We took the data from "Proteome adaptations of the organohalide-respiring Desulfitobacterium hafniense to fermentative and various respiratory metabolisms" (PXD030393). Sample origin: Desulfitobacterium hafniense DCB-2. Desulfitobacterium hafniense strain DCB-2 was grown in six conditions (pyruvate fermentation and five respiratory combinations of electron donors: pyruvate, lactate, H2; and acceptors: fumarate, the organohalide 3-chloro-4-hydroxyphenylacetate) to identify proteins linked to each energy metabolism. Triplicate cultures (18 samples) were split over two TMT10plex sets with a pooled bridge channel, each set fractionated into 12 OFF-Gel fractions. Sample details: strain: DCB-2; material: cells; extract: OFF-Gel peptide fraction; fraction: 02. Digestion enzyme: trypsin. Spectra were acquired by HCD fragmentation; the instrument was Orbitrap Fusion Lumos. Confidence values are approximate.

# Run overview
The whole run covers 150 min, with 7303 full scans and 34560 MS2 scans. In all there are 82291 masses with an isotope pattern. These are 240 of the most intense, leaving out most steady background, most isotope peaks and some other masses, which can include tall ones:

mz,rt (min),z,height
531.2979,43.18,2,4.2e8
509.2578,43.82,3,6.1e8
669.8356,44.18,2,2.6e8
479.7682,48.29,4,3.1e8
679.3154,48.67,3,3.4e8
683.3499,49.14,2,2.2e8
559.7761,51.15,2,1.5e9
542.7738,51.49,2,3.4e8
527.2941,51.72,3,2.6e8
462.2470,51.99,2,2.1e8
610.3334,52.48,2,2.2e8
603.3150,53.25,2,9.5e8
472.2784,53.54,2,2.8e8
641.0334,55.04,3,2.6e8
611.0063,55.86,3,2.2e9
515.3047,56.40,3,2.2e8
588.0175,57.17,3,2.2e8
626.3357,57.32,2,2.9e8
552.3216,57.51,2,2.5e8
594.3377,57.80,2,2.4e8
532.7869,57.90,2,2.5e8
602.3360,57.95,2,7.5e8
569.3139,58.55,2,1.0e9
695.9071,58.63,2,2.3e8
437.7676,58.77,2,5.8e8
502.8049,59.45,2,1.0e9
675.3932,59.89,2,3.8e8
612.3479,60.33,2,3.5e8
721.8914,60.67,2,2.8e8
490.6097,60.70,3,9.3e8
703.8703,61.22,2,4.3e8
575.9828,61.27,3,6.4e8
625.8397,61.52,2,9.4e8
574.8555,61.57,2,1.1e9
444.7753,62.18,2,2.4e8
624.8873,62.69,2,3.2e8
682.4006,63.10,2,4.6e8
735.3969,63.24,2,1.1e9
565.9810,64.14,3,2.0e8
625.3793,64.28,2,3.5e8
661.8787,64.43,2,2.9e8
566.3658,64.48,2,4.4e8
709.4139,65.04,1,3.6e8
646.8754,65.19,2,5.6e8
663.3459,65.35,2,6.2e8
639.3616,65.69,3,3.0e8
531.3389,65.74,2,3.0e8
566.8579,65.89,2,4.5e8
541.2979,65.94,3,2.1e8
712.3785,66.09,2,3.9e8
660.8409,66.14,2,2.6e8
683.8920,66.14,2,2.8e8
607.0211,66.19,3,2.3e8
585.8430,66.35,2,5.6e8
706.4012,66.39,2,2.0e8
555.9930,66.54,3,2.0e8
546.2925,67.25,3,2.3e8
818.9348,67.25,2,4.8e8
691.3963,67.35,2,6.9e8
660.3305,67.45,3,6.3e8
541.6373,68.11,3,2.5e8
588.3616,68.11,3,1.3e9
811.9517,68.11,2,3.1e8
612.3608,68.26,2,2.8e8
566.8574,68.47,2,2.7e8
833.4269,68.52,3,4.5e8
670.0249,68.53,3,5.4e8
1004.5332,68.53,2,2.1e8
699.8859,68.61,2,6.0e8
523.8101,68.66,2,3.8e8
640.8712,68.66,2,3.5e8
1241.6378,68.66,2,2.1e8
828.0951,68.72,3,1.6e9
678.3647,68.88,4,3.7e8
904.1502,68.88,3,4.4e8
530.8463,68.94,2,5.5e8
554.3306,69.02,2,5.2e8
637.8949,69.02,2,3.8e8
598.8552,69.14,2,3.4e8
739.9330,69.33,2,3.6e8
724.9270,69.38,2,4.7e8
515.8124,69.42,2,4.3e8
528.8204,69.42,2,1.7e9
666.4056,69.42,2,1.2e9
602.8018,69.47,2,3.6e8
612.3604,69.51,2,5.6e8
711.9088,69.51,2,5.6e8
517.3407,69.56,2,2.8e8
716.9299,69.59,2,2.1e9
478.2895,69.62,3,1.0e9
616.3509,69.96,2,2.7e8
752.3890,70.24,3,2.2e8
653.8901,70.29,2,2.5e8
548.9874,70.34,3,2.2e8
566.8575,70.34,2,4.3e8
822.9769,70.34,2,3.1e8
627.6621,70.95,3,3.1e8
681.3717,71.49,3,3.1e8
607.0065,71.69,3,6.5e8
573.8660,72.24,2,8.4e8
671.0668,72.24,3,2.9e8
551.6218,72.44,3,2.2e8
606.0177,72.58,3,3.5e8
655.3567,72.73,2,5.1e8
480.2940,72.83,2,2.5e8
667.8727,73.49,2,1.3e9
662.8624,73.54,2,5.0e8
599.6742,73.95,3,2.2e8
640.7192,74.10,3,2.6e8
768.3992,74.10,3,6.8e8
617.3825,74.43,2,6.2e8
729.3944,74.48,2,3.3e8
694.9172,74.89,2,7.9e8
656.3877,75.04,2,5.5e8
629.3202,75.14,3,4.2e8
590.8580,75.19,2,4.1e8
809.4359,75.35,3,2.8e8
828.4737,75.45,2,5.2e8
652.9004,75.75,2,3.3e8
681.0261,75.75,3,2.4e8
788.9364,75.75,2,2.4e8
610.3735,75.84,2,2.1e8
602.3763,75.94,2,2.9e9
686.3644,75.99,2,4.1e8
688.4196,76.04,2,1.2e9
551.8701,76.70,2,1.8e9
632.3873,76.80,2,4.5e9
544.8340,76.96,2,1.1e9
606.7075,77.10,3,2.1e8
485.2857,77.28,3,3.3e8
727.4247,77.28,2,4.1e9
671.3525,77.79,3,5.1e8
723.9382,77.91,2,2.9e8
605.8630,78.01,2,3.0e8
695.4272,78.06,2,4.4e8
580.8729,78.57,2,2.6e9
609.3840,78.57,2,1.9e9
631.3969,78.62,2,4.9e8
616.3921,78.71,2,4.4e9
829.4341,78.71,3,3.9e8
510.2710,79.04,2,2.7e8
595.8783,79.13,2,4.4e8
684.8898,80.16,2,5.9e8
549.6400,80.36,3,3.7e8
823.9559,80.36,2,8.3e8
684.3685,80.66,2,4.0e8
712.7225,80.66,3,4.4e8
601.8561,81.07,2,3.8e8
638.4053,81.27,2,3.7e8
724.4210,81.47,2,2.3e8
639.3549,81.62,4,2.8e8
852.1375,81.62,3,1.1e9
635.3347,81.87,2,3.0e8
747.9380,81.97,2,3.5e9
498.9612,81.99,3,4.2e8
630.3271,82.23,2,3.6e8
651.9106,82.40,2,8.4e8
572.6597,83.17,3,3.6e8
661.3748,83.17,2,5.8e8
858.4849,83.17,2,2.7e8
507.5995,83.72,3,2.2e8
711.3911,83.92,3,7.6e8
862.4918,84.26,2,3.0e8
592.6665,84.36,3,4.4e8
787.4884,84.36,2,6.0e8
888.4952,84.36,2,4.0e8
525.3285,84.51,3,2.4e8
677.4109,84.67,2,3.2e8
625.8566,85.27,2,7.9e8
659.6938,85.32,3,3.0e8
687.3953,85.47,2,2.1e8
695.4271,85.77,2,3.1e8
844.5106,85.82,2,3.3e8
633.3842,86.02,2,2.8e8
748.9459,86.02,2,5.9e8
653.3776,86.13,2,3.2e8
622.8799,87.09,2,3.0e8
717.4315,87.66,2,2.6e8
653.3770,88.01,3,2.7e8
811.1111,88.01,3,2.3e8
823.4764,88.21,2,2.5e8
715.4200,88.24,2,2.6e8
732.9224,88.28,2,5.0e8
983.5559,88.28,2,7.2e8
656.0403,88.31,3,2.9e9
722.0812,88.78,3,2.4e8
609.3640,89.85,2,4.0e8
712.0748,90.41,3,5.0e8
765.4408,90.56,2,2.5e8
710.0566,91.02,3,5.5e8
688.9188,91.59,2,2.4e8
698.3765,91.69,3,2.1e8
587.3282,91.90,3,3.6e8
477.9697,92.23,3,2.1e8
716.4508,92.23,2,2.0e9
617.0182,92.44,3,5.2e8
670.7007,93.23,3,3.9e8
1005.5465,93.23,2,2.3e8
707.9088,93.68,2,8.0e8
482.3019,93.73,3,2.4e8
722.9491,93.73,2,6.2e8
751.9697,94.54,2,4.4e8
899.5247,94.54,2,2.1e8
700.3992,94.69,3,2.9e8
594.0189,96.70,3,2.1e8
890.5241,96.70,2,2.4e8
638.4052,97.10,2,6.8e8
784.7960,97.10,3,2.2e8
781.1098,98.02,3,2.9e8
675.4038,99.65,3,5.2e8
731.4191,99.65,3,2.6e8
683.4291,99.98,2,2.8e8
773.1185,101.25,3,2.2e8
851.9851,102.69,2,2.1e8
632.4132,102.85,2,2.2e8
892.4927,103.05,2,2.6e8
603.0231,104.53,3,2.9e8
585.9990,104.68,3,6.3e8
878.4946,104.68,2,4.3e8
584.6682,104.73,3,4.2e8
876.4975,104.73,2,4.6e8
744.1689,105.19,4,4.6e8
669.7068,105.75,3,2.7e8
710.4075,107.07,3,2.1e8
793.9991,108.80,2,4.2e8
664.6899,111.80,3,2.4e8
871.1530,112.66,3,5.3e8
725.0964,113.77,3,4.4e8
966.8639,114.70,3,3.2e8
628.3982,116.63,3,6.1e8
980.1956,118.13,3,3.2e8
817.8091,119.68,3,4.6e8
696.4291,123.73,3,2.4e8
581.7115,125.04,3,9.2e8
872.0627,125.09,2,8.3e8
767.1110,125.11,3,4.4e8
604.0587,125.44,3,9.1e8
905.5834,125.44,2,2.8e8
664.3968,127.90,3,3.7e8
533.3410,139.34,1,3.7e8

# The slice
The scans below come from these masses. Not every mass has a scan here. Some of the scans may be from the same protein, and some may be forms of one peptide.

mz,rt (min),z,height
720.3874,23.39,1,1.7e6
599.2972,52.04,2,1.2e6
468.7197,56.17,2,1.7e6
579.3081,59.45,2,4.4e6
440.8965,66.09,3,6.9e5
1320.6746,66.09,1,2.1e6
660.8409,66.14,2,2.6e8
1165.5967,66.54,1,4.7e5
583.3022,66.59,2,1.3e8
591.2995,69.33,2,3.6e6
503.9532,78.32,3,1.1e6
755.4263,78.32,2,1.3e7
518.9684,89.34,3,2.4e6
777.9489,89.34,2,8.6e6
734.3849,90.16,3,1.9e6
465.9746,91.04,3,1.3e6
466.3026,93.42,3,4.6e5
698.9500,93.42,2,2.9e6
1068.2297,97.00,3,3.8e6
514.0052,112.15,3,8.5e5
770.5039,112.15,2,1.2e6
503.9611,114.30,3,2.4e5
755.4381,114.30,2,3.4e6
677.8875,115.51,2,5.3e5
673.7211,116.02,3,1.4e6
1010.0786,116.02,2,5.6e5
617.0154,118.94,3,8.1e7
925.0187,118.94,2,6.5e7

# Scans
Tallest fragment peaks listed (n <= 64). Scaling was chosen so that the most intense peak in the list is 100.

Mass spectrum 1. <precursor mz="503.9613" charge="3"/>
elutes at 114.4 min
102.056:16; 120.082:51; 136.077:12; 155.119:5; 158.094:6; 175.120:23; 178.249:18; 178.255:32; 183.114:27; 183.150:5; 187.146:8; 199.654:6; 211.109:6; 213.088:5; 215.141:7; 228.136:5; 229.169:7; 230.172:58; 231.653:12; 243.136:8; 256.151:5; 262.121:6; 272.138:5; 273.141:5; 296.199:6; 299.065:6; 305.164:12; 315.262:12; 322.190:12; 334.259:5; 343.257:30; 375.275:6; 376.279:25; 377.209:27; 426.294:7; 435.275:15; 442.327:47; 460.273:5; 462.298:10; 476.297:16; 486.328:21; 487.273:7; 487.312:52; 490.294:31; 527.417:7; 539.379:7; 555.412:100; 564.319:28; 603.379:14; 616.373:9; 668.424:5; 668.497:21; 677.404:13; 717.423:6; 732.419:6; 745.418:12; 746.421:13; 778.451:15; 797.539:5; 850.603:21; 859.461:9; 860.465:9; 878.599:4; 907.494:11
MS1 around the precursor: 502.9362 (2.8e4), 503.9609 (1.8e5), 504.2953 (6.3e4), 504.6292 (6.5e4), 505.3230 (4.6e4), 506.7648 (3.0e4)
Call: (tmt)-M(ox)IIETLEIFR
Chance of being right: 0.99
Could also be: none close
Protein: Transcriptional regulator, LysR family (Dhaf_1148, B8G0Z2)
Identified fragments: 102.06 (imm(E)), 120.08 (imm(F)), 158.09 (y1-NH3), 175.12 (y1), 230.17 (tag ion), 305.16 (y2-NH3), 322.19 (y2), 377.21 (b1), 426.29 (b2-CH4SO), 435.28 (y3), 462.30 (a2), 490.29 (b2), 539.38 (b3-CH4SO), 564.32 (y4), 603.38 (b3), 668.42 (b4-CH4SO), 677.40 (y5), 732.42 (b4), 778.45 (y6), 907.49 (y7)

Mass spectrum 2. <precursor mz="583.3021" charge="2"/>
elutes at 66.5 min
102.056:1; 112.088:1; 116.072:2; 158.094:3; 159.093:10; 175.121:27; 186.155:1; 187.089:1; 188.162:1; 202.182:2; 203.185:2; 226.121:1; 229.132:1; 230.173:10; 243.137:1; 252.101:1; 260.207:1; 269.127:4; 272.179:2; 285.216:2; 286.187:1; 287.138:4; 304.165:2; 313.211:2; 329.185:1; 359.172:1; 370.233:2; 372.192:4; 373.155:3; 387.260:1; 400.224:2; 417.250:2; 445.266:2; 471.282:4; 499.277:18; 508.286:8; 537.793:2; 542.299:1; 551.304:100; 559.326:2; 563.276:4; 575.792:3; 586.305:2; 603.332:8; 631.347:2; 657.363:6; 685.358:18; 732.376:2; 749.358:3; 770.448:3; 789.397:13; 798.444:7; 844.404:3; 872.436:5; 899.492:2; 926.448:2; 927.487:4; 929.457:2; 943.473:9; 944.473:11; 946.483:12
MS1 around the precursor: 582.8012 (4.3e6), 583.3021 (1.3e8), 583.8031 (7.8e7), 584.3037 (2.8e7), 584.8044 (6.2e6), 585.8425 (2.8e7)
Call: (tmt)-M(ox)GEWIER
Chance of being right: 0.99
Could also be: none close
Protein: Sulfite reductase, dissimilatory-type beta subunit (Dhaf_0253, B8G0Q2)
Identified fragments: 102.06 (imm(E)), 112.09 (imm(R-NH3)), 158.09 (y1-NH3), 159.09 (imm(W)), 175.12 (y1), 230.17 (tag ion), 287.14 (y2-NH3), 304.17 (y2), 370.23 (b2-CH4SO), 373.16 (int(GEW)), 400.22 (y3-NH3), 417.25 (y3), 499.28 (b3-CH4SO), 551.30 (parent-CH4SO++), 563.28 (b3), 586.31 (y4-NH3), 603.33 (y4), 685.36 (b4-CH4SO), 732.38 (y5), 749.36 (b4), 789.40 (y6), 798.44 (b5-CH4SO), 927.49 (b6-CH4SO)

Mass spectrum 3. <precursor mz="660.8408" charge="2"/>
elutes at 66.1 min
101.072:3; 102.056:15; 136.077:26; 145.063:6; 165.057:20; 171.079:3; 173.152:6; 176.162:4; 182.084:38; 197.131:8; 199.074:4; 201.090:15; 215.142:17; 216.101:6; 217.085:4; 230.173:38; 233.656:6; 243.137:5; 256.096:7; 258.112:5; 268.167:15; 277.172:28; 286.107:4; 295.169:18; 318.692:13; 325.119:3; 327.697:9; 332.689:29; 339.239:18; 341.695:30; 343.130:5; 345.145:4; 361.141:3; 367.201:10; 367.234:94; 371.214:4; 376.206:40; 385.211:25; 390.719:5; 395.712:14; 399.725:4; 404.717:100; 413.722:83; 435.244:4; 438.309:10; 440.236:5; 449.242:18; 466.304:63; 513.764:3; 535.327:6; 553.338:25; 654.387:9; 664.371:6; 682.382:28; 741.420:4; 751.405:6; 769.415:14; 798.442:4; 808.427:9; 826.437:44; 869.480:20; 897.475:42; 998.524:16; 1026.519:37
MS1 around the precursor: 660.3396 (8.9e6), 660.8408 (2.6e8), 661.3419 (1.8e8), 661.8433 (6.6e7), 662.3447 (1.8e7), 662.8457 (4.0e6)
Call: (tmt)-HVSESGAELY
Chance of being right: 0.99
Could also be: none close
Protein: Sulfite reductase, dissimilatory-type beta subunit (Dhaf_0253, B8G0Q2)
Identified fragments: 102.06 (imm(E)), 136.08 (imm(Y)), 145.06 (int(SG)), 182.08 (y1), 199.07 (int(SE-H2O)), 201.09 (int(AE)), 215.14 (int(EL-CO)), 216.10 (int(SGA)), 217.09 (int(SE)), 230.17 (tag ion), 243.14 (int(EL)), 258.11 (int(GAE)), 295.17 (y2), 339.24 (a1), 345.15 (int(ESGA)), 361.14 (int(SESG)), 367.23 (b1), 376.21 (b5-H2O++), 385.21 (b5++), 404.72 (b6-H2O++), 413.72 (b6++), 438.31 (a2), 440.24 (b7-H2O++), 449.24 (b7++), 466.30 (b2), 513.76 (b8++), 535.33 (b3-H2O), 553.34 (b3), 654.39 (a4), 664.37 (b4-H2O), 682.38 (b4), 741.42 (a5), 751.41 (b5-H2O), 769.42 (b5), 798.44 (a6), 808.43 (b6-H2O), 826.44 (b6), 869.48 (a7), 897.48 (b7), 998.52 (a8), 1026.52 (b8)

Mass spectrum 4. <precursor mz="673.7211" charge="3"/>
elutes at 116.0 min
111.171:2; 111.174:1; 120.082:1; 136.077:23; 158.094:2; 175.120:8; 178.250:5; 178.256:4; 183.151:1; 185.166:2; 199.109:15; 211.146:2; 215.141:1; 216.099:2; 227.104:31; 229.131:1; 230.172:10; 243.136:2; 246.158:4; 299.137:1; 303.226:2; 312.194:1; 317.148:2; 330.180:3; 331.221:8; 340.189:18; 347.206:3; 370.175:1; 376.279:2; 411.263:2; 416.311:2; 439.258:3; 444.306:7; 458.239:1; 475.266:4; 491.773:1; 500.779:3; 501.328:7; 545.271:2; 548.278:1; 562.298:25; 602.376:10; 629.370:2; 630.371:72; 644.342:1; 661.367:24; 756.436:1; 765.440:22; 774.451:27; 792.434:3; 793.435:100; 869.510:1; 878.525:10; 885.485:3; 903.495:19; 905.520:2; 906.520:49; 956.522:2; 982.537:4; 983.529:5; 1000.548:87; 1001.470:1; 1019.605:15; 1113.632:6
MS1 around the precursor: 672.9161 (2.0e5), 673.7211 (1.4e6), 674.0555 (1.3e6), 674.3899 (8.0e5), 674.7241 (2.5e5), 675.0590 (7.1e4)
Call: (tmt)-TIGEYILPELVSQTAR
Chance of being right: 0.99
Could also be: none close
Protein: Transcriptional regulator, LysR family (Dhaf_1148, B8G0Z2)
Identified fragments: 136.08 (imm(Y)), 158.09 (y1-NH3), 175.12 (y1), 183.15 (int(LP-CO)), 199.11 (int(PE-CO)), 211.15 (int(LP)), 215.14 (int(EL-CO)), 216.10 (int(SQ)), 227.10 (int(PE)), 229.13 (y2-NH3), 230.17 (tag ion), 243.14 (int(EL)), 246.16 (y2), 299.14 (int(SQT-H2O)), 303.23 (a1), 317.15 (int(SQT)), 330.18 (y3-NH3), 331.22 (b1), 340.19 (int(LPE)), 347.21 (y3), 416.31 (a2), 439.26 (int(PELV)), 444.31 (b2), 458.24 (y4-NH3), 475.27 (y4), 491.77 (y9-H2O++), 500.78 (y9++), 501.33 (b3), 545.27 (y5-NH3), 562.30 (y5), 602.38 (a4), 630.37 (b4), 644.34 (y6-NH3), 661.37 (y6), 756.44 (y7-H2O), 765.44 (a5), 774.45 (y7), 793.44 (b5), 878.53 (a6), 885.49 (y8-H2O), 903.50 (y8), 906.52 (b6), 982.54 (y9-H2O), 983.53 (y9-NH3), 1000.55 (y9), 1019.61 (b7), 1113.63 (y10)

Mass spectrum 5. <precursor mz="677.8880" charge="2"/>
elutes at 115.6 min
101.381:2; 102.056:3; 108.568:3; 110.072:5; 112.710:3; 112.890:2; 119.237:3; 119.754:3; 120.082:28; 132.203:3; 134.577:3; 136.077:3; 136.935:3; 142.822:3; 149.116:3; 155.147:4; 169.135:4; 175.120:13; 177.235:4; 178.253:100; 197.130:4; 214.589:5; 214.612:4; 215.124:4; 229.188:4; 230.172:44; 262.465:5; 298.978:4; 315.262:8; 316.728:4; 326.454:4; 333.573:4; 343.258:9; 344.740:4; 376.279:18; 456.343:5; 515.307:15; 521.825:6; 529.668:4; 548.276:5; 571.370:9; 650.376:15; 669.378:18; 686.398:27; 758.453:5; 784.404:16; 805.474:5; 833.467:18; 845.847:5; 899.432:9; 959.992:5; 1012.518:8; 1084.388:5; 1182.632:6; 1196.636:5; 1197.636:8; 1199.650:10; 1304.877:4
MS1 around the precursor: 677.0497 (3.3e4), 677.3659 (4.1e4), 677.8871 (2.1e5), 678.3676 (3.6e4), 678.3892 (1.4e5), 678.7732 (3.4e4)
Call: (tmt)-LIDDFIFSR
Chance of being right: 0.99
Could also be: none close
Protein: Sulfite reductase, dissimilatory-type beta subunit (Dhaf_0253, B8G0Q2)
Identified fragments: 120.08 (imm(F)), 175.12 (y1), 230.17 (tag ion), 315.26 (a1), 343.26 (b1), 456.34 (b2), 571.37 (b3), 669.38 (y5), 686.40 (b4), 784.40 (y6), 805.47 (a5), 833.47 (b5), 899.43 (y7), 1012.52 (y8)

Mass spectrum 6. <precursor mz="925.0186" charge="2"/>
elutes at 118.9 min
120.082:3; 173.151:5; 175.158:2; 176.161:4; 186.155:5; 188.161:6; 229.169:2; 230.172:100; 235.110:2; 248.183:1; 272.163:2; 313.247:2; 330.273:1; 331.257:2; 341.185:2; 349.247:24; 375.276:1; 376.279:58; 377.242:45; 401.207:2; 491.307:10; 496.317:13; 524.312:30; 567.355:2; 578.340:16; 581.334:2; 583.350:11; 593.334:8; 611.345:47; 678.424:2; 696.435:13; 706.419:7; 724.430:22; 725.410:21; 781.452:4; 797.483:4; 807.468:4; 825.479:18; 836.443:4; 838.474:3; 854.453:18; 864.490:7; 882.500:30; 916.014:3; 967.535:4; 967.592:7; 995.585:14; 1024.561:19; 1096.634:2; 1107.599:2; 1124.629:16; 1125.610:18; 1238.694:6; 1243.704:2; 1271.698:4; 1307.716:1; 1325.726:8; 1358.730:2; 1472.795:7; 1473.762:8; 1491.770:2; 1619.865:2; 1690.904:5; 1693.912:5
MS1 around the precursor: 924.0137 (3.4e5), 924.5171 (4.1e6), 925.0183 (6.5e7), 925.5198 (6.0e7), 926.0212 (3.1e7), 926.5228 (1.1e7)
Call: (tmt)-FFSLTGIEFSDK(tmt)
Chance of being right: 0.99
Could also be: none close
Protein: Sulfite reductase, dissimilatory-type beta subunit (Dhaf_0253, B8G0Q2)
Identified fragments: 120.08 (imm(F)), 230.17 (tag ion), 235.11 (int(FS)), 272.16 (int(LTG)), 349.25 (a1), 376.28 (y1), 377.24 (b1), 401.21 (int(TGIE)), 491.31 (y2), 496.32 (a2), 524.31 (b2), 578.34 (y3), 583.35 (a3), 593.33 (b3-H2O), 611.35 (b3), 696.44 (a4), 706.42 (b4-H2O), 724.43 (b4), 725.41 (y4), 797.48 (a5), 807.47 (b5-H2O), 825.48 (b5), 836.44 (y5-H2O), 854.45 (y5), 864.49 (b6-H2O), 882.50 (b6), 916.01 (parent-H2O++), 967.54 (y6), 967.59 (a7), 995.59 (b7), 1024.56 (y7), 1096.63 (a8), 1107.60 (y8-H2O), 1124.63 (b8), 1125.61 (y8), 1238.69 (y9), 1243.70 (a9), 1271.70 (b9), 1307.72 (y10-H2O), 1325.73 (y10), 1358.73 (b10), 1472.80 (y11), 1473.76 (b11)

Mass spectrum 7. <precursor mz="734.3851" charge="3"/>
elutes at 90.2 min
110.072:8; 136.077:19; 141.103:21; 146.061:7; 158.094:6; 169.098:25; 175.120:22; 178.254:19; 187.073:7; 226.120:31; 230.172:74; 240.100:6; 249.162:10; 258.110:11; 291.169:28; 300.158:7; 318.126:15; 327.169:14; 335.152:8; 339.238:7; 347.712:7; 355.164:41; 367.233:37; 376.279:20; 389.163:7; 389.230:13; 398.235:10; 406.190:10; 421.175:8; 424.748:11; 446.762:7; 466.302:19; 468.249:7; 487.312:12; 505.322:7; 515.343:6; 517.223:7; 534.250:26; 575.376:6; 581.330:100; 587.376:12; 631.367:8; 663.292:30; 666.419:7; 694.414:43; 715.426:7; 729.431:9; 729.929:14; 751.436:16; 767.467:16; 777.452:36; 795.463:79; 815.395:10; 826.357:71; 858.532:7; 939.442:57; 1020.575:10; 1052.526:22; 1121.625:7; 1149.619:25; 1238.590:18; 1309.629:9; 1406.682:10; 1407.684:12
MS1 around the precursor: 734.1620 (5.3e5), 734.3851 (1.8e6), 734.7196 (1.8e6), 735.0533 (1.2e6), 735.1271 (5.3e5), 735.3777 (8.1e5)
Call: (tmt)-HVDLTPAGEILYEQAC(cam)R
Chance of being right: 0.99
Could also be: none close
Protein: Transcriptional regulator, LysR family (Dhaf_1148, B8G0Z2)
Identified fragments: 110.07 (imm(H)), 136.08 (imm(Y)), 141.10 (int(PA-CO)), 158.09 (y1-NH3), 169.10 (int(PA)), 175.12 (y1), 187.07 (int(GE)), 226.12 (int(PAG)), 230.17 (tag ion), 240.10 (int(EQ-H2O)), 258.11 (int(EQ)), 291.17 (b3++), 300.16 (int(GEI)), 318.13 (y2-NH3), 327.17 (int(TPAG)), 335.15 (y2), 339.24 (a1), 347.71 (b4++), 355.16 (int(PAGE)), 367.23 (b1), 389.16 (y3-NH3), 389.23 (b5-H2O++), 398.24 (b5++), 406.19 (y3), 421.18 (int(YEQ)), 446.76 (b6++), 466.30 (b2), 468.25 (int(PAGEI)), 517.22 (y4-NH3), 534.25 (y4), 581.33 (b3), 663.29 (y5), 666.42 (a4), 694.41 (b4), 767.47 (a5), 777.45 (b5-H2O), 795.46 (b5), 826.36 (y6), 939.44 (y7), 1020.58 (b8), 1052.53 (y8), 1121.63 (a9), 1149.62 (b9), 1238.59 (y10), 1309.63 (y11), 1406.68 (y12), 1407.68 (y12 13C)

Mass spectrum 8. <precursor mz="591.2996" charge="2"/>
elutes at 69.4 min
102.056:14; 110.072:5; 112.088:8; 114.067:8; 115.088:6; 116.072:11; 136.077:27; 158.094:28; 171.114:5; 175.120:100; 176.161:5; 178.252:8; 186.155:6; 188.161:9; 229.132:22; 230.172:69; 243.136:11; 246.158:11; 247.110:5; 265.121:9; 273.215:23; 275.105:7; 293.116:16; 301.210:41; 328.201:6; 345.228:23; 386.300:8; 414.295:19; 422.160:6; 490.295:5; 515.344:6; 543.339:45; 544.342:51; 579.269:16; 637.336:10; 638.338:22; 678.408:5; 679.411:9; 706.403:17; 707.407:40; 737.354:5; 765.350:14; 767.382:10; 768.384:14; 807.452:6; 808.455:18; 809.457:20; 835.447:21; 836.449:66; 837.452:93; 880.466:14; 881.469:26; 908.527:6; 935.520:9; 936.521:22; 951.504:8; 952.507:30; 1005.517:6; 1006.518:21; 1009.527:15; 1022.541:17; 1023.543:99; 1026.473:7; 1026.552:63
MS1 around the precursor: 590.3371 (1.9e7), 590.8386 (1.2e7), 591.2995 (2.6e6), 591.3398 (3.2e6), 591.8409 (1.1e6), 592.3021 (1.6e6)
Call: (tmt)-M(diox)GEWIER
Chance of being right: 0.35
Could also be: none close
Protein: Sulfite reductase, dissimilatory-type beta subunit (Dhaf_0253, B8G0Q2), if the peptide is right
Identified fragments: 102.06 (imm(E)), 112.09 (imm(R-NH3)), 158.09 (y1-NH3), 175.12 (y1), 230.17 (tag ion), 579.27 (b3), 737.35 (a4), 765.35 (b4)

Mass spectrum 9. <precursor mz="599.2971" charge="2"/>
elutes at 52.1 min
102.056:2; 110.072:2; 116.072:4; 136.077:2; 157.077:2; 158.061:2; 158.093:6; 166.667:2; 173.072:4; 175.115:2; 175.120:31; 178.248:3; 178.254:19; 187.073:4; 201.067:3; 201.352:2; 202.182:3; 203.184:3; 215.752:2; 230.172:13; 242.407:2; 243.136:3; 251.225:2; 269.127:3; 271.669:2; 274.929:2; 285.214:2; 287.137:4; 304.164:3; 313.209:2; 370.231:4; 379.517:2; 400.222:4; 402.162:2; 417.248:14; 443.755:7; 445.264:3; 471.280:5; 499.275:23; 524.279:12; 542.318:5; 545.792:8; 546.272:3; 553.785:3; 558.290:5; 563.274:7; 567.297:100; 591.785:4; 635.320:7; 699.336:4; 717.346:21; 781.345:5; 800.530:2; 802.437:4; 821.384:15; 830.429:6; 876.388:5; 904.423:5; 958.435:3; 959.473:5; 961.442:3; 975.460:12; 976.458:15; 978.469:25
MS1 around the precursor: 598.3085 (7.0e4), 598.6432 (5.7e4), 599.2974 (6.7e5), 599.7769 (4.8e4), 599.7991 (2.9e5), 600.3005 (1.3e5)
Against scan 2, the neutral mass is about 31.99 Da heavier. The peaks in common include scan 2's b3, y1, y2 and y3. Moved by the same mass: that scan's b4 to 781.35, y4 to 635.32, y6 to 821.38.
Call: (tmt)-M(ox)GEW(diox)IER
Chance of being right: 0.90
Could also be: none close
Protein: Sulfite reductase, dissimilatory-type beta subunit (Dhaf_0253, B8G0Q2)
Identified fragments: 102.06 (imm(E)), 158.09 (y1-NH3), 175.12 (y1), 230.17 (tag ion), 287.14 (y2-NH3), 304.16 (y2), 370.23 (b2-CH4SO), 400.22 (y3-NH3), 417.25 (y3), 499.28 (b3-CH4SO), 563.27 (b3), 567.30 (parent-CH4SO++), 635.32 (y4), 717.35 (b4-CH4SO), 781.35 (b4), 821.38 (y6), 830.43 (b5-CH4SO), 959.47 (b6-CH4SO)

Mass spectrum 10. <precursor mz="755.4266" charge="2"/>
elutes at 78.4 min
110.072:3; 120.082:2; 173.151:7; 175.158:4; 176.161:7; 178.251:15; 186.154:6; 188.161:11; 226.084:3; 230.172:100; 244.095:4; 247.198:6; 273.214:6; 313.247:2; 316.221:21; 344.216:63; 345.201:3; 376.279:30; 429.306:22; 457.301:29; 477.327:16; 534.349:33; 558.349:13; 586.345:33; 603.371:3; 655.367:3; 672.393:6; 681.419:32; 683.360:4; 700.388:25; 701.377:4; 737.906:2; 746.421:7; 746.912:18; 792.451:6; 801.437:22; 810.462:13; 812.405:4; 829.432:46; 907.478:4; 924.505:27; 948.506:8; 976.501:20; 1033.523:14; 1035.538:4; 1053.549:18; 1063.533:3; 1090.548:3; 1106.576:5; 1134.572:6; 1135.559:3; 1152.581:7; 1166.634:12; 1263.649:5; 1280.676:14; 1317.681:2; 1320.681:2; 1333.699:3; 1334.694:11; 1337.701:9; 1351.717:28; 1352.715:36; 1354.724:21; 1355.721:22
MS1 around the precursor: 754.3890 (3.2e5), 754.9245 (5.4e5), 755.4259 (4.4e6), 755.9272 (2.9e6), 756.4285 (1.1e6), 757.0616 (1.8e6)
Call: (tmt)-NLENEFGTK(tmt)
Chance of being right: 0.99
Could also be: none close
Protein: Transcriptional regulator, LysR family (Dhaf_1148, B8G0Z2)
Identified fragments: 120.08 (imm(F)), 226.08 (int(EN-H2O)), 230.17 (tag ion), 244.10 (int(EN)), 316.22 (a1), 344.22 (b1), 376.28 (y1), 429.31 (a2), 457.30 (b2), 477.33 (y2), 534.35 (y3), 558.35 (a3), 586.35 (b3), 672.39 (a4), 681.42 (y4), 683.36 (b4-NH3), 700.39 (b4), 746.42 (parent-H2O++), 746.91 (parent-NH3++), 792.45 (y5-H2O), 801.44 (a5), 810.46 (y5), 812.41 (b5-NH3), 829.43 (b5), 907.48 (y6-NH3), 924.51 (y6), 948.51 (a6), 976.50 (b6), 1033.52 (b7), 1035.54 (y7-H2O), 1053.55 (y7), 1106.58 (a8), 1134.57 (b8), 1166.63 (y8)

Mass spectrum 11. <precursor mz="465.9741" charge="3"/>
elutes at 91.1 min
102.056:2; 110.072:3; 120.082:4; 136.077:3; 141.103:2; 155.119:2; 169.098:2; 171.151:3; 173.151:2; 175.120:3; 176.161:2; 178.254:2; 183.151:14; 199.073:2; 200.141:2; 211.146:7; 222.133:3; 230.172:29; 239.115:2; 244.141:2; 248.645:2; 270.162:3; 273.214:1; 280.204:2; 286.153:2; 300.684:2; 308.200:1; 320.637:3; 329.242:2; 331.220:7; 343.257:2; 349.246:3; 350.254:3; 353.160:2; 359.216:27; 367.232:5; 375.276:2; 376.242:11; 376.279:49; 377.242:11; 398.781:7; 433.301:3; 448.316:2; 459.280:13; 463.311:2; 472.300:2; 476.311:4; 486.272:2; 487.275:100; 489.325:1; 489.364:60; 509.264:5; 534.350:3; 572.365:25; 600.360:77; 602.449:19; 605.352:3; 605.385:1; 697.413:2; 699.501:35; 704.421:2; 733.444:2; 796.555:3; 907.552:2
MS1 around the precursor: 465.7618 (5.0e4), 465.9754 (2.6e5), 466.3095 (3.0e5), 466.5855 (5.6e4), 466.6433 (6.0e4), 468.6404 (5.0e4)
Call: (tmt)-EQLPPIIK(tmt)
Chance of being right: 0.99
Could also be: none close
Protein: Sulfite reductase, dissimilatory-type beta subunit (Dhaf_0253, B8G0Q2)
Identified fragments: 102.06 (imm(E)), 183.15 (int(LP-CO)), 211.15 (int(LP)), 230.17 (tag ion), 308.20 (int(LPP)), 331.22 (a1), 350.25 (y4++), 359.22 (b1), 376.28 (y1), 398.78 (y5++), 459.28 (a2), 487.28 (b2), 489.36 (y2), 572.37 (a3), 600.36 (b3), 602.45 (y3), 697.41 (b4), 699.50 (y4), 796.56 (y5), 907.55 (b6)

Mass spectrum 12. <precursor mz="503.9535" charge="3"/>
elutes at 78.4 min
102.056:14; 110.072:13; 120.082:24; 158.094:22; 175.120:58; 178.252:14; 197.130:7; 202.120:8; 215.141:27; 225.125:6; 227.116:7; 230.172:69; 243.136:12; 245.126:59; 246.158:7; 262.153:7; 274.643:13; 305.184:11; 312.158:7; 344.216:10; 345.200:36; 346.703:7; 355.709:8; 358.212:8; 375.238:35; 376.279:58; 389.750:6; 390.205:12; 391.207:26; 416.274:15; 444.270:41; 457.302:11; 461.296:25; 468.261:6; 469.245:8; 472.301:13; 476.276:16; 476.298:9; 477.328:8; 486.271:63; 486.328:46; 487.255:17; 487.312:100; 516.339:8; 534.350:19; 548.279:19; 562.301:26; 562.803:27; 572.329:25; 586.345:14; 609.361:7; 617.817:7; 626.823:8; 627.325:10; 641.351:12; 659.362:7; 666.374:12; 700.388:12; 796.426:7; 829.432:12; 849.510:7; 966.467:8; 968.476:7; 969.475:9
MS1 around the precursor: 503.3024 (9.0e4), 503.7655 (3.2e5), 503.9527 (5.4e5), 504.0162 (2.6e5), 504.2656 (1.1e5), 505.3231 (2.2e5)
The same neutral mass as scan 10, in a different charge state and at about the same time. The peaks in common include that scan's b1, b2, b3, b4, b5, y1, y2 and y3.
Call: (tmt)-NLENEFGTK(tmt)
Chance of being right: 0.90
Could also be: none close
Protein: Transcriptional regulator, LysR family (Dhaf_1148, B8G0Z2)
Identified fragments: 102.06 (imm(E)), 120.08 (imm(F)), 230.17 (tag ion), 344.22 (b1), 376.28 (y1), 457.30 (b2), 477.33 (y2), 516.34 (y3-H2O), 534.35 (y3), 586.35 (b3), 700.39 (b4), 829.43 (b5)

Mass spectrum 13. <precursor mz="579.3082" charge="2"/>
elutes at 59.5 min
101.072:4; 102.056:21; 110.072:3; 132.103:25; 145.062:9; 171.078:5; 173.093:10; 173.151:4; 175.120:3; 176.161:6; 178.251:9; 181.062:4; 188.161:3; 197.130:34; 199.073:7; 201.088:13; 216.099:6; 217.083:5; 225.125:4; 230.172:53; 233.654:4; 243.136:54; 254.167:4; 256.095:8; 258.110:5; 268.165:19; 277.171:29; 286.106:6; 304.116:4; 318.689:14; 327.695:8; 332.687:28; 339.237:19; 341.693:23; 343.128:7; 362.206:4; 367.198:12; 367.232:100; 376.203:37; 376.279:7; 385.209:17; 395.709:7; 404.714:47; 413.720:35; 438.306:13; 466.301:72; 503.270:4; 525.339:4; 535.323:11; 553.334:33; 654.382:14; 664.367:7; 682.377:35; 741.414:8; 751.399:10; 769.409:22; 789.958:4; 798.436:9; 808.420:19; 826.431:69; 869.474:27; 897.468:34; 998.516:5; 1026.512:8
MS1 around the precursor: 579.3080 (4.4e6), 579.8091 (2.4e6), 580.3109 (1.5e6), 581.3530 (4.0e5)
Against scan 3, this peptide measures about 163.07 Da lighter. The peaks in common include scan 3's b3, b4, b5, b5++, b6, b6++, b7 and b8. Moved by the same mass: that scan's y2 to 132.10 (y1 here).
Call: (tmt)-HVSESGAEL
Chance of being right: 0.99
Could also be: none close
Protein: Sulfite reductase, dissimilatory-type beta subunit (Dhaf_0253, B8G0Q2)
Identified fragments: 102.06 (imm(E)), 110.07 (imm(H)), 132.10 (y1), 145.06 (int(SG)), 173.09 (int(AE-CO)), 199.07 (int(SE-H2O)), 201.09 (int(AE)), 216.10 (int(SGA)), 217.08 (int(SE)), 230.17 (tag ion), 243.14 (y2-H2O), 258.11 (int(GAE)), 286.11 (int(SES-H2O)), 304.12 (int(SES)), 332.69 (b4-H2O++), 339.24 (a1), 341.69 (b4++), 367.23 (b1), 376.20 (b5-H2O++), 385.21 (b5++), 404.71 (b6-H2O++), 413.72 (b6++), 438.31 (a2), 466.30 (b2), 525.34 (a3), 535.32 (b3-H2O), 553.33 (b3), 654.38 (a4), 664.37 (b4-H2O), 682.38 (b4), 741.41 (a5), 751.40 (b5-H2O), 769.41 (b5), 798.44 (a6), 808.42 (b6-H2O), 826.43 (b6), 869.47 (a7), 897.47 (b7), 998.52 (a8), 1026.51 (b8)

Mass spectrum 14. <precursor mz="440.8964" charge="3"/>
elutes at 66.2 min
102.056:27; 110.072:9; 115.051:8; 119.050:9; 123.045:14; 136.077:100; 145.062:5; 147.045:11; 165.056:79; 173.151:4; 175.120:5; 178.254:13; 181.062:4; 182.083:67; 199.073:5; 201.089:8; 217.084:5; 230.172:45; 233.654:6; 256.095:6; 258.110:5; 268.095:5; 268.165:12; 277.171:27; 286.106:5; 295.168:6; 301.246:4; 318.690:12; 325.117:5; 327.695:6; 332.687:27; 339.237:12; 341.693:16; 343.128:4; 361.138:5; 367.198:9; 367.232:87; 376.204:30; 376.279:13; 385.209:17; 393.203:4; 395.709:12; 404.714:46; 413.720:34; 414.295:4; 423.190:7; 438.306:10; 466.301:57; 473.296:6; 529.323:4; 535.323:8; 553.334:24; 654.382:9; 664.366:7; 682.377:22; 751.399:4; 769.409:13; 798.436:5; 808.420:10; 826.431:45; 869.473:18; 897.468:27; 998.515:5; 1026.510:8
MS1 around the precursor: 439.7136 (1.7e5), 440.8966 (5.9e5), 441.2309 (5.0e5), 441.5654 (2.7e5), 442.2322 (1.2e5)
Same neutral mass as scan 3, at another charge and at about the same time. Recurring here: that scan's b5, b5++, b6, b6++, b7, b8, y1 and y2.
Call: (tmt)-HVSESGAELY
Chance of being right: 0.99
Could also be: none close
Protein: Sulfite reductase, dissimilatory-type beta subunit (Dhaf_0253, B8G0Q2)
Identified fragments: 102.06 (imm(E)), 110.07 (imm(H)), 136.08 (imm(Y)), 145.06 (int(SG)), 182.08 (y1), 199.07 (int(SE-H2O)), 201.09 (int(AE)), 217.08 (int(SE)), 230.17 (tag ion), 233.65 (b2++), 258.11 (int(GAE)), 268.17 (b3-H2O++), 277.17 (b3++), 295.17 (y2), 332.69 (b4-H2O++), 339.24 (a1), 341.69 (b4++), 361.14 (int(SESG)), 367.23 (b1), 376.20 (b5-H2O++), 385.21 (b5++), 404.71 (b6-H2O++), 413.72 (b6++), 438.31 (a2), 466.30 (b2), 535.32 (b3-H2O), 553.33 (b3), 654.38 (a4), 664.37 (b4-H2O), 682.38 (b4), 751.40 (b5-H2O), 769.41 (b5), 798.44 (a6), 808.42 (b6-H2O), 826.43 (b6), 869.47 (a7), 897.47 (b7), 998.52 (a8), 1026.51 (b8)

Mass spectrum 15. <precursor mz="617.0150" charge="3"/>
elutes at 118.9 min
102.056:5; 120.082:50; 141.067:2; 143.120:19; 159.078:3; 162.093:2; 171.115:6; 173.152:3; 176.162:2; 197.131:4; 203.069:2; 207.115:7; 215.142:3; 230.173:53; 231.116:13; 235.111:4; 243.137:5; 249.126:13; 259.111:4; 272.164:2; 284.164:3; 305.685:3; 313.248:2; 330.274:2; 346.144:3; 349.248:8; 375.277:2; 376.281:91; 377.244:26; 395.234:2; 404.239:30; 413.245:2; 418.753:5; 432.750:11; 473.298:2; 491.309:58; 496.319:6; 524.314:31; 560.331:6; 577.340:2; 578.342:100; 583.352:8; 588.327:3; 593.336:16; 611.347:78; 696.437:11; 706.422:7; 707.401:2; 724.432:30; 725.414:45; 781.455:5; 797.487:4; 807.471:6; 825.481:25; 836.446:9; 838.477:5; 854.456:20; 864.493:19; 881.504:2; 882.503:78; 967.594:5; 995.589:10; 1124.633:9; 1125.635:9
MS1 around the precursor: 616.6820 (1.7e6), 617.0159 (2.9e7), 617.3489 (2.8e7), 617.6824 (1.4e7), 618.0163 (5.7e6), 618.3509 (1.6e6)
The same neutral mass as scan 6, in a different charge state and at about the same time. Shared peaks include that scan's b6, b7, b8, y1, y2, y3, y4 and y5.
Call: (tmt)-FFSLTGIEFSDK(tmt)
Chance of being right: 0.99
Could also be: none close
Protein: Sulfite reductase, dissimilatory-type beta subunit (Dhaf_0253, B8G0Q2)
Identified fragments: 102.06 (imm(E)), 120.08 (imm(F)), 141.07 (int(TG-H2O)), 143.12 (int(GI-CO)), 159.08 (int(TG)), 171.12 (int(GI)), 197.13 (int(LT-H2O)), 203.07 (int(SD)), 207.12 (int(FS-CO)), 215.14 (int(LT)), 230.17 (tag ion), 235.11 (int(FS)), 243.14 (int(IE)), 272.16 (int(LTG)), 349.25 (a1), 376.28 (y1), 377.24 (b1), 473.30 (y2-H2O), 491.31 (y2), 496.32 (a2), 524.31 (b2), 560.33 (y3-H2O), 578.34 (y3), 583.35 (a3), 593.34 (b3-H2O), 611.35 (b3), 696.44 (a4), 706.42 (b4-H2O), 707.40 (y4-H2O), 724.43 (b4), 725.41 (y4), 797.49 (a5), 807.47 (b5-H2O), 825.48 (b5), 836.45 (y5-H2O), 854.46 (y5), 864.49 (b6-H2O), 882.50 (b6), 967.59 (a7), 995.59 (b7), 1124.63 (b8), 1125.64 (b8 13C)

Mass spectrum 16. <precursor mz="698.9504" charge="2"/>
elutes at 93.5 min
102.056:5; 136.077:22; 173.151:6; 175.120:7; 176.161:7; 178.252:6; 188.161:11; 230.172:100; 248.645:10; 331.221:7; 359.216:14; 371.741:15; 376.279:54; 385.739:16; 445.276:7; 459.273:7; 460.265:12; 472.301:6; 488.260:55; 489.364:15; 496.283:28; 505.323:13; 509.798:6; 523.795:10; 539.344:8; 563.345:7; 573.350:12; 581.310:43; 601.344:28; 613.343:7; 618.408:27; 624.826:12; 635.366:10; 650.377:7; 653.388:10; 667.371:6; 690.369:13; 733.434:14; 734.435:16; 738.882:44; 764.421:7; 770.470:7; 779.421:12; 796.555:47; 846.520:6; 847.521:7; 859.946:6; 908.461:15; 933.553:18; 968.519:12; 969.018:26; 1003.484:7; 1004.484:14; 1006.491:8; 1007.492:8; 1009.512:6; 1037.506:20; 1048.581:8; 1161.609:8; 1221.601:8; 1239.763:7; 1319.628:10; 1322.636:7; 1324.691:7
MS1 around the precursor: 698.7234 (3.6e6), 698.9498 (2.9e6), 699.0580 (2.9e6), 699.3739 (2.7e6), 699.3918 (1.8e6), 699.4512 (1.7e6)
Relative to scan 11, this peptide measures about 0.99 Da heavier. The peaks in common include scan 11's b1, y1, y2 and y5. Moved by the same mass: that scan's b2 to 488.26, b3 to 601.34.
Call: (tmt)-EQ(deam)LPPIIK(tmt)
Chance of being right: 0.98
Could also be: none close
Protein: Sulfite reductase, dissimilatory-type beta subunit (Dhaf_0253, B8G0Q2)
Identified fragments: 102.06 (imm(E)), 230.17 (tag ion), 331.22 (a1), 359.22 (b1), 376.28 (y1), 460.27 (a2), 488.26 (b2), 489.36 (y2), 573.35 (a3), 601.34 (b3), 796.56 (y5)

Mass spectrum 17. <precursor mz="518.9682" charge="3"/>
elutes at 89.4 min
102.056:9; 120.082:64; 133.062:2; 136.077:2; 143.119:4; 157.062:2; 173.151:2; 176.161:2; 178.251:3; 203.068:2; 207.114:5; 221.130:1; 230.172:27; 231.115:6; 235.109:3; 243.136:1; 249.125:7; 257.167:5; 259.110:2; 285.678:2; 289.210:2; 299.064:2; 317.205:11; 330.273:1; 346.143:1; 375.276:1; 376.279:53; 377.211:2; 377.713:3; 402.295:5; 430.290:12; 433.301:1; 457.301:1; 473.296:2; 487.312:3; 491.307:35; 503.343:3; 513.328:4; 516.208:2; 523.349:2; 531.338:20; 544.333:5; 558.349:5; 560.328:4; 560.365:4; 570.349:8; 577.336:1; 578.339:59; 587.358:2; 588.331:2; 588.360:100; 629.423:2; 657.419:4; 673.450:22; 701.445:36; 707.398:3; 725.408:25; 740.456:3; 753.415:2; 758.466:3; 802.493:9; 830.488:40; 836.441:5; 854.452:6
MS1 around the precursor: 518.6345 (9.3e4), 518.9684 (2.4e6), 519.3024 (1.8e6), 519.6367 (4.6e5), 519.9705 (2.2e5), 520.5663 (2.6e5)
Relative to scan 6, this peptide measures about 294.14 Da lighter. Recurring here: scan 6's y1, y2, y3, y4 and y5. Moved by the same mass: that scan's b3 to 317.21 (b1 here), b4 to 430.29 (b2 here), b5 to 531.34 (b3 here), b6 to 588.36 (b4 here), b7 to 701.45 (b5 here).
Call: (tmt)-SLTGIEFSDK(tmt)
Chance of being right: 0.99
Could also be: none close
Protein: Sulfite reductase, dissimilatory-type beta subunit (Dhaf_0253, B8G0Q2)
Identified fragments: 102.06 (imm(E)), 120.08 (imm(F)), 203.07 (int(SD)), 207.11 (int(FS-CO)), 230.17 (tag ion), 235.11 (int(FS)), 243.14 (int(IE)), 289.21 (a1), 317.21 (b1), 376.28 (y1), 402.30 (a2), 430.29 (b2), 473.30 (y2-H2O), 491.31 (y2), 503.34 (a3), 513.33 (b3-H2O), 531.34 (b3), 560.33 (y3-H2O), 560.37 (a4), 570.35 (b4-H2O), 578.34 (y3), 588.36 (b4), 673.45 (a5), 701.45 (b5), 707.40 (y4-H2O), 725.41 (y4), 802.49 (a6), 830.49 (b6), 836.44 (y5-H2O), 854.45 (y5)

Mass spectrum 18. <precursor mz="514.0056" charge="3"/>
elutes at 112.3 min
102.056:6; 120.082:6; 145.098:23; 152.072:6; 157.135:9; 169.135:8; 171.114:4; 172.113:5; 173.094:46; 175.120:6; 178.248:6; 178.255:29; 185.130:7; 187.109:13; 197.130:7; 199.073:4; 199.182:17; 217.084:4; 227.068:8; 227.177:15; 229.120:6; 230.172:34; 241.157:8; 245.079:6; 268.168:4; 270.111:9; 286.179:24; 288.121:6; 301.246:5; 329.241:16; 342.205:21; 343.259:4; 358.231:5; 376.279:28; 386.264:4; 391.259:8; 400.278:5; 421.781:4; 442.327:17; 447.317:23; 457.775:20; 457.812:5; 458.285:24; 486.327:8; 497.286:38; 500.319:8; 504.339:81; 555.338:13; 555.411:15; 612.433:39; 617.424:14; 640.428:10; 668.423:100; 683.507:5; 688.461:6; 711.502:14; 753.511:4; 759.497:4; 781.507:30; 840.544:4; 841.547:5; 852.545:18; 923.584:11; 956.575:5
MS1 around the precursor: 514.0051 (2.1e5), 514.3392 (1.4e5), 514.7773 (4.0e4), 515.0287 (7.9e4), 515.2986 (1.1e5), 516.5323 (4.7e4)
Call: (tmt)-VEPLIAALGAK(tmt)
Chance of being right: 0.99
Could also be: none close
Protein: Sulfite reductase, dissimilatory-type beta subunit (Dhaf_0253, B8G0Q2)
Identified fragments: 102.06 (imm(E)), 230.17 (tag ion), 301.25 (a1), 329.24 (b1), 376.28 (y1), 447.32 (y2), 458.29 (b2), 486.33 (y3-H2O), 504.34 (y3), 555.34 (b3), 617.42 (y4), 640.43 (a4), 668.42 (b4), 688.46 (y5), 753.51 (a5), 759.50 (y6), 781.51 (b5), 852.55 (b6), 923.58 (b7)

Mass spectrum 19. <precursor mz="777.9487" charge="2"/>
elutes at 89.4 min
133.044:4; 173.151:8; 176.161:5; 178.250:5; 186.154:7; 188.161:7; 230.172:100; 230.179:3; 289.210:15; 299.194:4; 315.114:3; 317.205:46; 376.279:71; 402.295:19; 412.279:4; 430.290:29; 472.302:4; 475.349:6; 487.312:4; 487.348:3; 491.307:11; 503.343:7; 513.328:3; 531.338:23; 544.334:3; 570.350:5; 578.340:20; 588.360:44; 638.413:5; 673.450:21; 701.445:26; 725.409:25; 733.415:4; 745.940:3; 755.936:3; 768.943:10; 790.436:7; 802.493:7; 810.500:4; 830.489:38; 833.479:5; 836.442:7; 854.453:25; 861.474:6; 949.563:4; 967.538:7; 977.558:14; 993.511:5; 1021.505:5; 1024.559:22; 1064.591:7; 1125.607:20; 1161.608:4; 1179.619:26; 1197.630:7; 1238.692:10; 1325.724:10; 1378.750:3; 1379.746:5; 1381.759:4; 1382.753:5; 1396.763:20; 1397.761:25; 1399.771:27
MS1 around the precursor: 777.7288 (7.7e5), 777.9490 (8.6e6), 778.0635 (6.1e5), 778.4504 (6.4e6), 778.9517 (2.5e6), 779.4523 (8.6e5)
Same neutral mass as scan 17, at another charge and at about the same time. The peaks in common include scan 17's b4, b5, b6, y1, y2, y3, y4 and y5.
Call: (tmt)-SLTGIEFSDK(tmt)
Chance of being right: 0.99
Could also be: none close
Protein: Sulfite reductase, dissimilatory-type beta subunit (Dhaf_0253, B8G0Q2)
Identified fragments: 230.17 (tag ion), 289.21 (a1), 317.21 (b1), 376.28 (y1), 402.30 (a2), 412.28 (b2-H2O), 430.29 (b2), 491.31 (y2), 503.34 (a3), 513.33 (b3-H2O), 531.34 (b3), 570.35 (b4-H2O), 578.34 (y3), 588.36 (b4), 673.45 (a5), 701.45 (b5), 725.41 (y4), 768.94 (parent-H2O++), 802.49 (a6), 830.49 (b6), 836.44 (y5-H2O), 854.45 (y5), 949.56 (a7), 967.54 (y6), 977.56 (b7), 1024.56 (y7), 1064.59 (b8), 1125.61 (y8), 1161.61 (b9-H2O), 1179.62 (b9), 1238.69 (y9)

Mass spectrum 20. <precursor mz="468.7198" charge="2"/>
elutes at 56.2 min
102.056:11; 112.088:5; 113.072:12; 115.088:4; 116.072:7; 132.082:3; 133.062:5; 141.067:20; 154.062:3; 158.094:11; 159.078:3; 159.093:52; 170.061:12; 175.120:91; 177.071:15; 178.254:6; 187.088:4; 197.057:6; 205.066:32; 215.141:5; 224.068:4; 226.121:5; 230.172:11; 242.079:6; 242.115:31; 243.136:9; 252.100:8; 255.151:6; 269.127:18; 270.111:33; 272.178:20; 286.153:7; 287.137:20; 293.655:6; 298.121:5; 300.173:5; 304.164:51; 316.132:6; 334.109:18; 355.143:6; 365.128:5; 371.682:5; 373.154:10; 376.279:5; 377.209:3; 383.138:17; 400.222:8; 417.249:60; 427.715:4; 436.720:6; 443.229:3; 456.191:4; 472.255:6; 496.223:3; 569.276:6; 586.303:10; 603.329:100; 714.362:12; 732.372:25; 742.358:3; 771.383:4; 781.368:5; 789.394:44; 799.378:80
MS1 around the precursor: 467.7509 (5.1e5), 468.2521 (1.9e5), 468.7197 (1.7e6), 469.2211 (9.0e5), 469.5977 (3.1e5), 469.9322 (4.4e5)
Relative to scan 2, this peptide measures about 229.16 Da lighter. Shared peaks include that scan's y1, y2, y3, y4, y5 and y6. Moved by the same mass: scan 2's b3 to 334.11.
Call: M(ox)GEWIER
Chance of being right: 0.99
Could also be: none close
Protein: Sulfite reductase, dissimilatory-type beta subunit (Dhaf_0253, B8G0Q2)
Identified fragments: 102.06 (imm(E)), 112.09 (imm(R-NH3)), 141.07 (b2-CH4SO), 158.09 (y1-NH3), 159.09 (imm(W)), 175.12 (y1), 177.07 (a2), 205.07 (b2), 215.14 (int(IE-CO)), 243.14 (int(IE)), 270.11 (b3-CH4SO), 272.18 (int(WI-CO)), 286.15 (y2-H2O), 287.14 (y2-NH3), 293.66 (y4-NH3++), 298.12 (int(EW-H2O)), 300.17 (int(WI)), 304.16 (y2), 316.13 (int(EW)), 334.11 (b3), 355.14 (int(GEW-H2O)), 373.15 (int(GEW)), 400.22 (y3-NH3), 417.25 (y3), 436.72 (parent-CH4SO++), 456.19 (b4-CH4SO), 569.28 (b5-CH4SO), 586.30 (y4-NH3), 603.33 (y4), 714.36 (y5-H2O), 732.37 (y5), 771.38 (y6-H2O), 789.39 (y6)

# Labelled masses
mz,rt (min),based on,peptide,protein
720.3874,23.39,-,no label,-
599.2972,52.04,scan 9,(tmt)-M(ox)GEW(diox)IER,"Sulfite reductase, dissimilatory-type beta subunit (B8G0Q2)"
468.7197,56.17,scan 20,M(ox)GEWIER,"Sulfite reductase, dissimilatory-type beta subunit (B8G0Q2)"
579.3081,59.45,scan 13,(tmt)-HVSESGAEL,"Sulfite reductase, dissimilatory-type beta subunit (B8G0Q2)"
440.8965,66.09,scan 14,(tmt)-HVSESGAELY,"Sulfite reductase, dissimilatory-type beta subunit (B8G0Q2)"
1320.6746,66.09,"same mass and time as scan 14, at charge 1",(tmt)-HVSESGAELY,"Sulfite reductase, dissimilatory-type beta subunit (B8G0Q2)"
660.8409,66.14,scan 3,(tmt)-HVSESGAELY,"Sulfite reductase, dissimilatory-type beta subunit (B8G0Q2)"
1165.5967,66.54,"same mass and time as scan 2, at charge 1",(tmt)-M(ox)GEWIER,"Sulfite reductase, dissimilatory-type beta subunit (B8G0Q2)"
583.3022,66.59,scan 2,(tmt)-M(ox)GEWIER,"Sulfite reductase, dissimilatory-type beta subunit (B8G0Q2)"
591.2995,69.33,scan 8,(tmt)-M(diox)GEWIER (only a guess),"Sulfite reductase, dissimilatory-type beta subunit (B8G0Q2), if the peptide is right"
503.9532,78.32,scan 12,(tmt)-NLENEFGTK(tmt),"Transcriptional regulator, LysR family (B8G0Z2)"
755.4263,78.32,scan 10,(tmt)-NLENEFGTK(tmt),"Transcriptional regulator, LysR family (B8G0Z2)"
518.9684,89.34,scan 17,(tmt)-SLTGIEFSDK(tmt),"Sulfite reductase, dissimilatory-type beta subunit (B8G0Q2)"
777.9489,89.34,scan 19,(tmt)-SLTGIEFSDK(tmt),"Sulfite reductase, dissimilatory-type beta subunit (B8G0Q2)"
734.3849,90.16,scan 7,(tmt)-HVDLTPAGEILYEQAC(cam)R,"Transcriptional regulator, LysR family (B8G0Z2)"
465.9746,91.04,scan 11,(tmt)-EQLPPIIK(tmt),"Sulfite reductase, dissimilatory-type beta subunit (B8G0Q2)"
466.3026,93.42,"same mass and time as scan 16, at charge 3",(tmt)-EQ(deam)LPPIIK(tmt),"Sulfite reductase, dissimilatory-type beta subunit (B8G0Q2)"
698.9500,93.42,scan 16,(tmt)-EQ(deam)LPPIIK(tmt),"Sulfite reductase, dissimilatory-type beta subunit (B8G0Q2)"
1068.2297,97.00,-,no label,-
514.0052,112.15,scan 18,(tmt)-VEPLIAALGAK(tmt),"Sulfite reductase, dissimilatory-type beta subunit (B8G0Q2)"
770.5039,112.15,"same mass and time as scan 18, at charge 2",(tmt)-VEPLIAALGAK(tmt),"Sulfite reductase, dissimilatory-type beta subunit (B8G0Q2)"
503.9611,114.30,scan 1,(tmt)-M(ox)IIETLEIFR,"Transcriptional regulator, LysR family (B8G0Z2)"
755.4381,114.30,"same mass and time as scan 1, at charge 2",(tmt)-M(ox)IIETLEIFR,"Transcriptional regulator, LysR family (B8G0Z2)"
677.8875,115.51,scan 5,(tmt)-LIDDFIFSR,"Sulfite reductase, dissimilatory-type beta subunit (B8G0Q2)"
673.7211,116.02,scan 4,(tmt)-TIGEYILPELVSQTAR,"Transcriptional regulator, LysR family (B8G0Z2)"
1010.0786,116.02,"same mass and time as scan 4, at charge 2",(tmt)-TIGEYILPELVSQTAR,"Transcriptional regulator, LysR family (B8G0Z2)"
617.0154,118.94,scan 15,(tmt)-FFSLTGIEFSDK(tmt),"Sulfite reductase, dissimilatory-type beta subunit (B8G0Q2)"
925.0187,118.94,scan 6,(tmt)-FFSLTGIEFSDK(tmt),"Sulfite reductase, dissimilatory-type beta subunit (B8G0Q2)"

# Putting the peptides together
- Scans 1, 4, 7, 10 and 12: 4 peptides of Transcriptional regulator, LysR family (Dhaf_1148, B8G0Z2). These scans cover residues 1-10, 38-46, 54-70 and 100-115 of its 303 residues.
- Scans 2, 3, 5, 6, 9, 11, 13, 14, 15, 16, 17, 18, 19 and 20: 8 peptides of Sulfite reductase, dissimilatory-type beta subunit (Dhaf_0253, B8G0Q2). These scans cover residues 13-20, 39-48, 96-106, 309-315 and 321-341 of its 352 residues. Scan 8 may belong here too.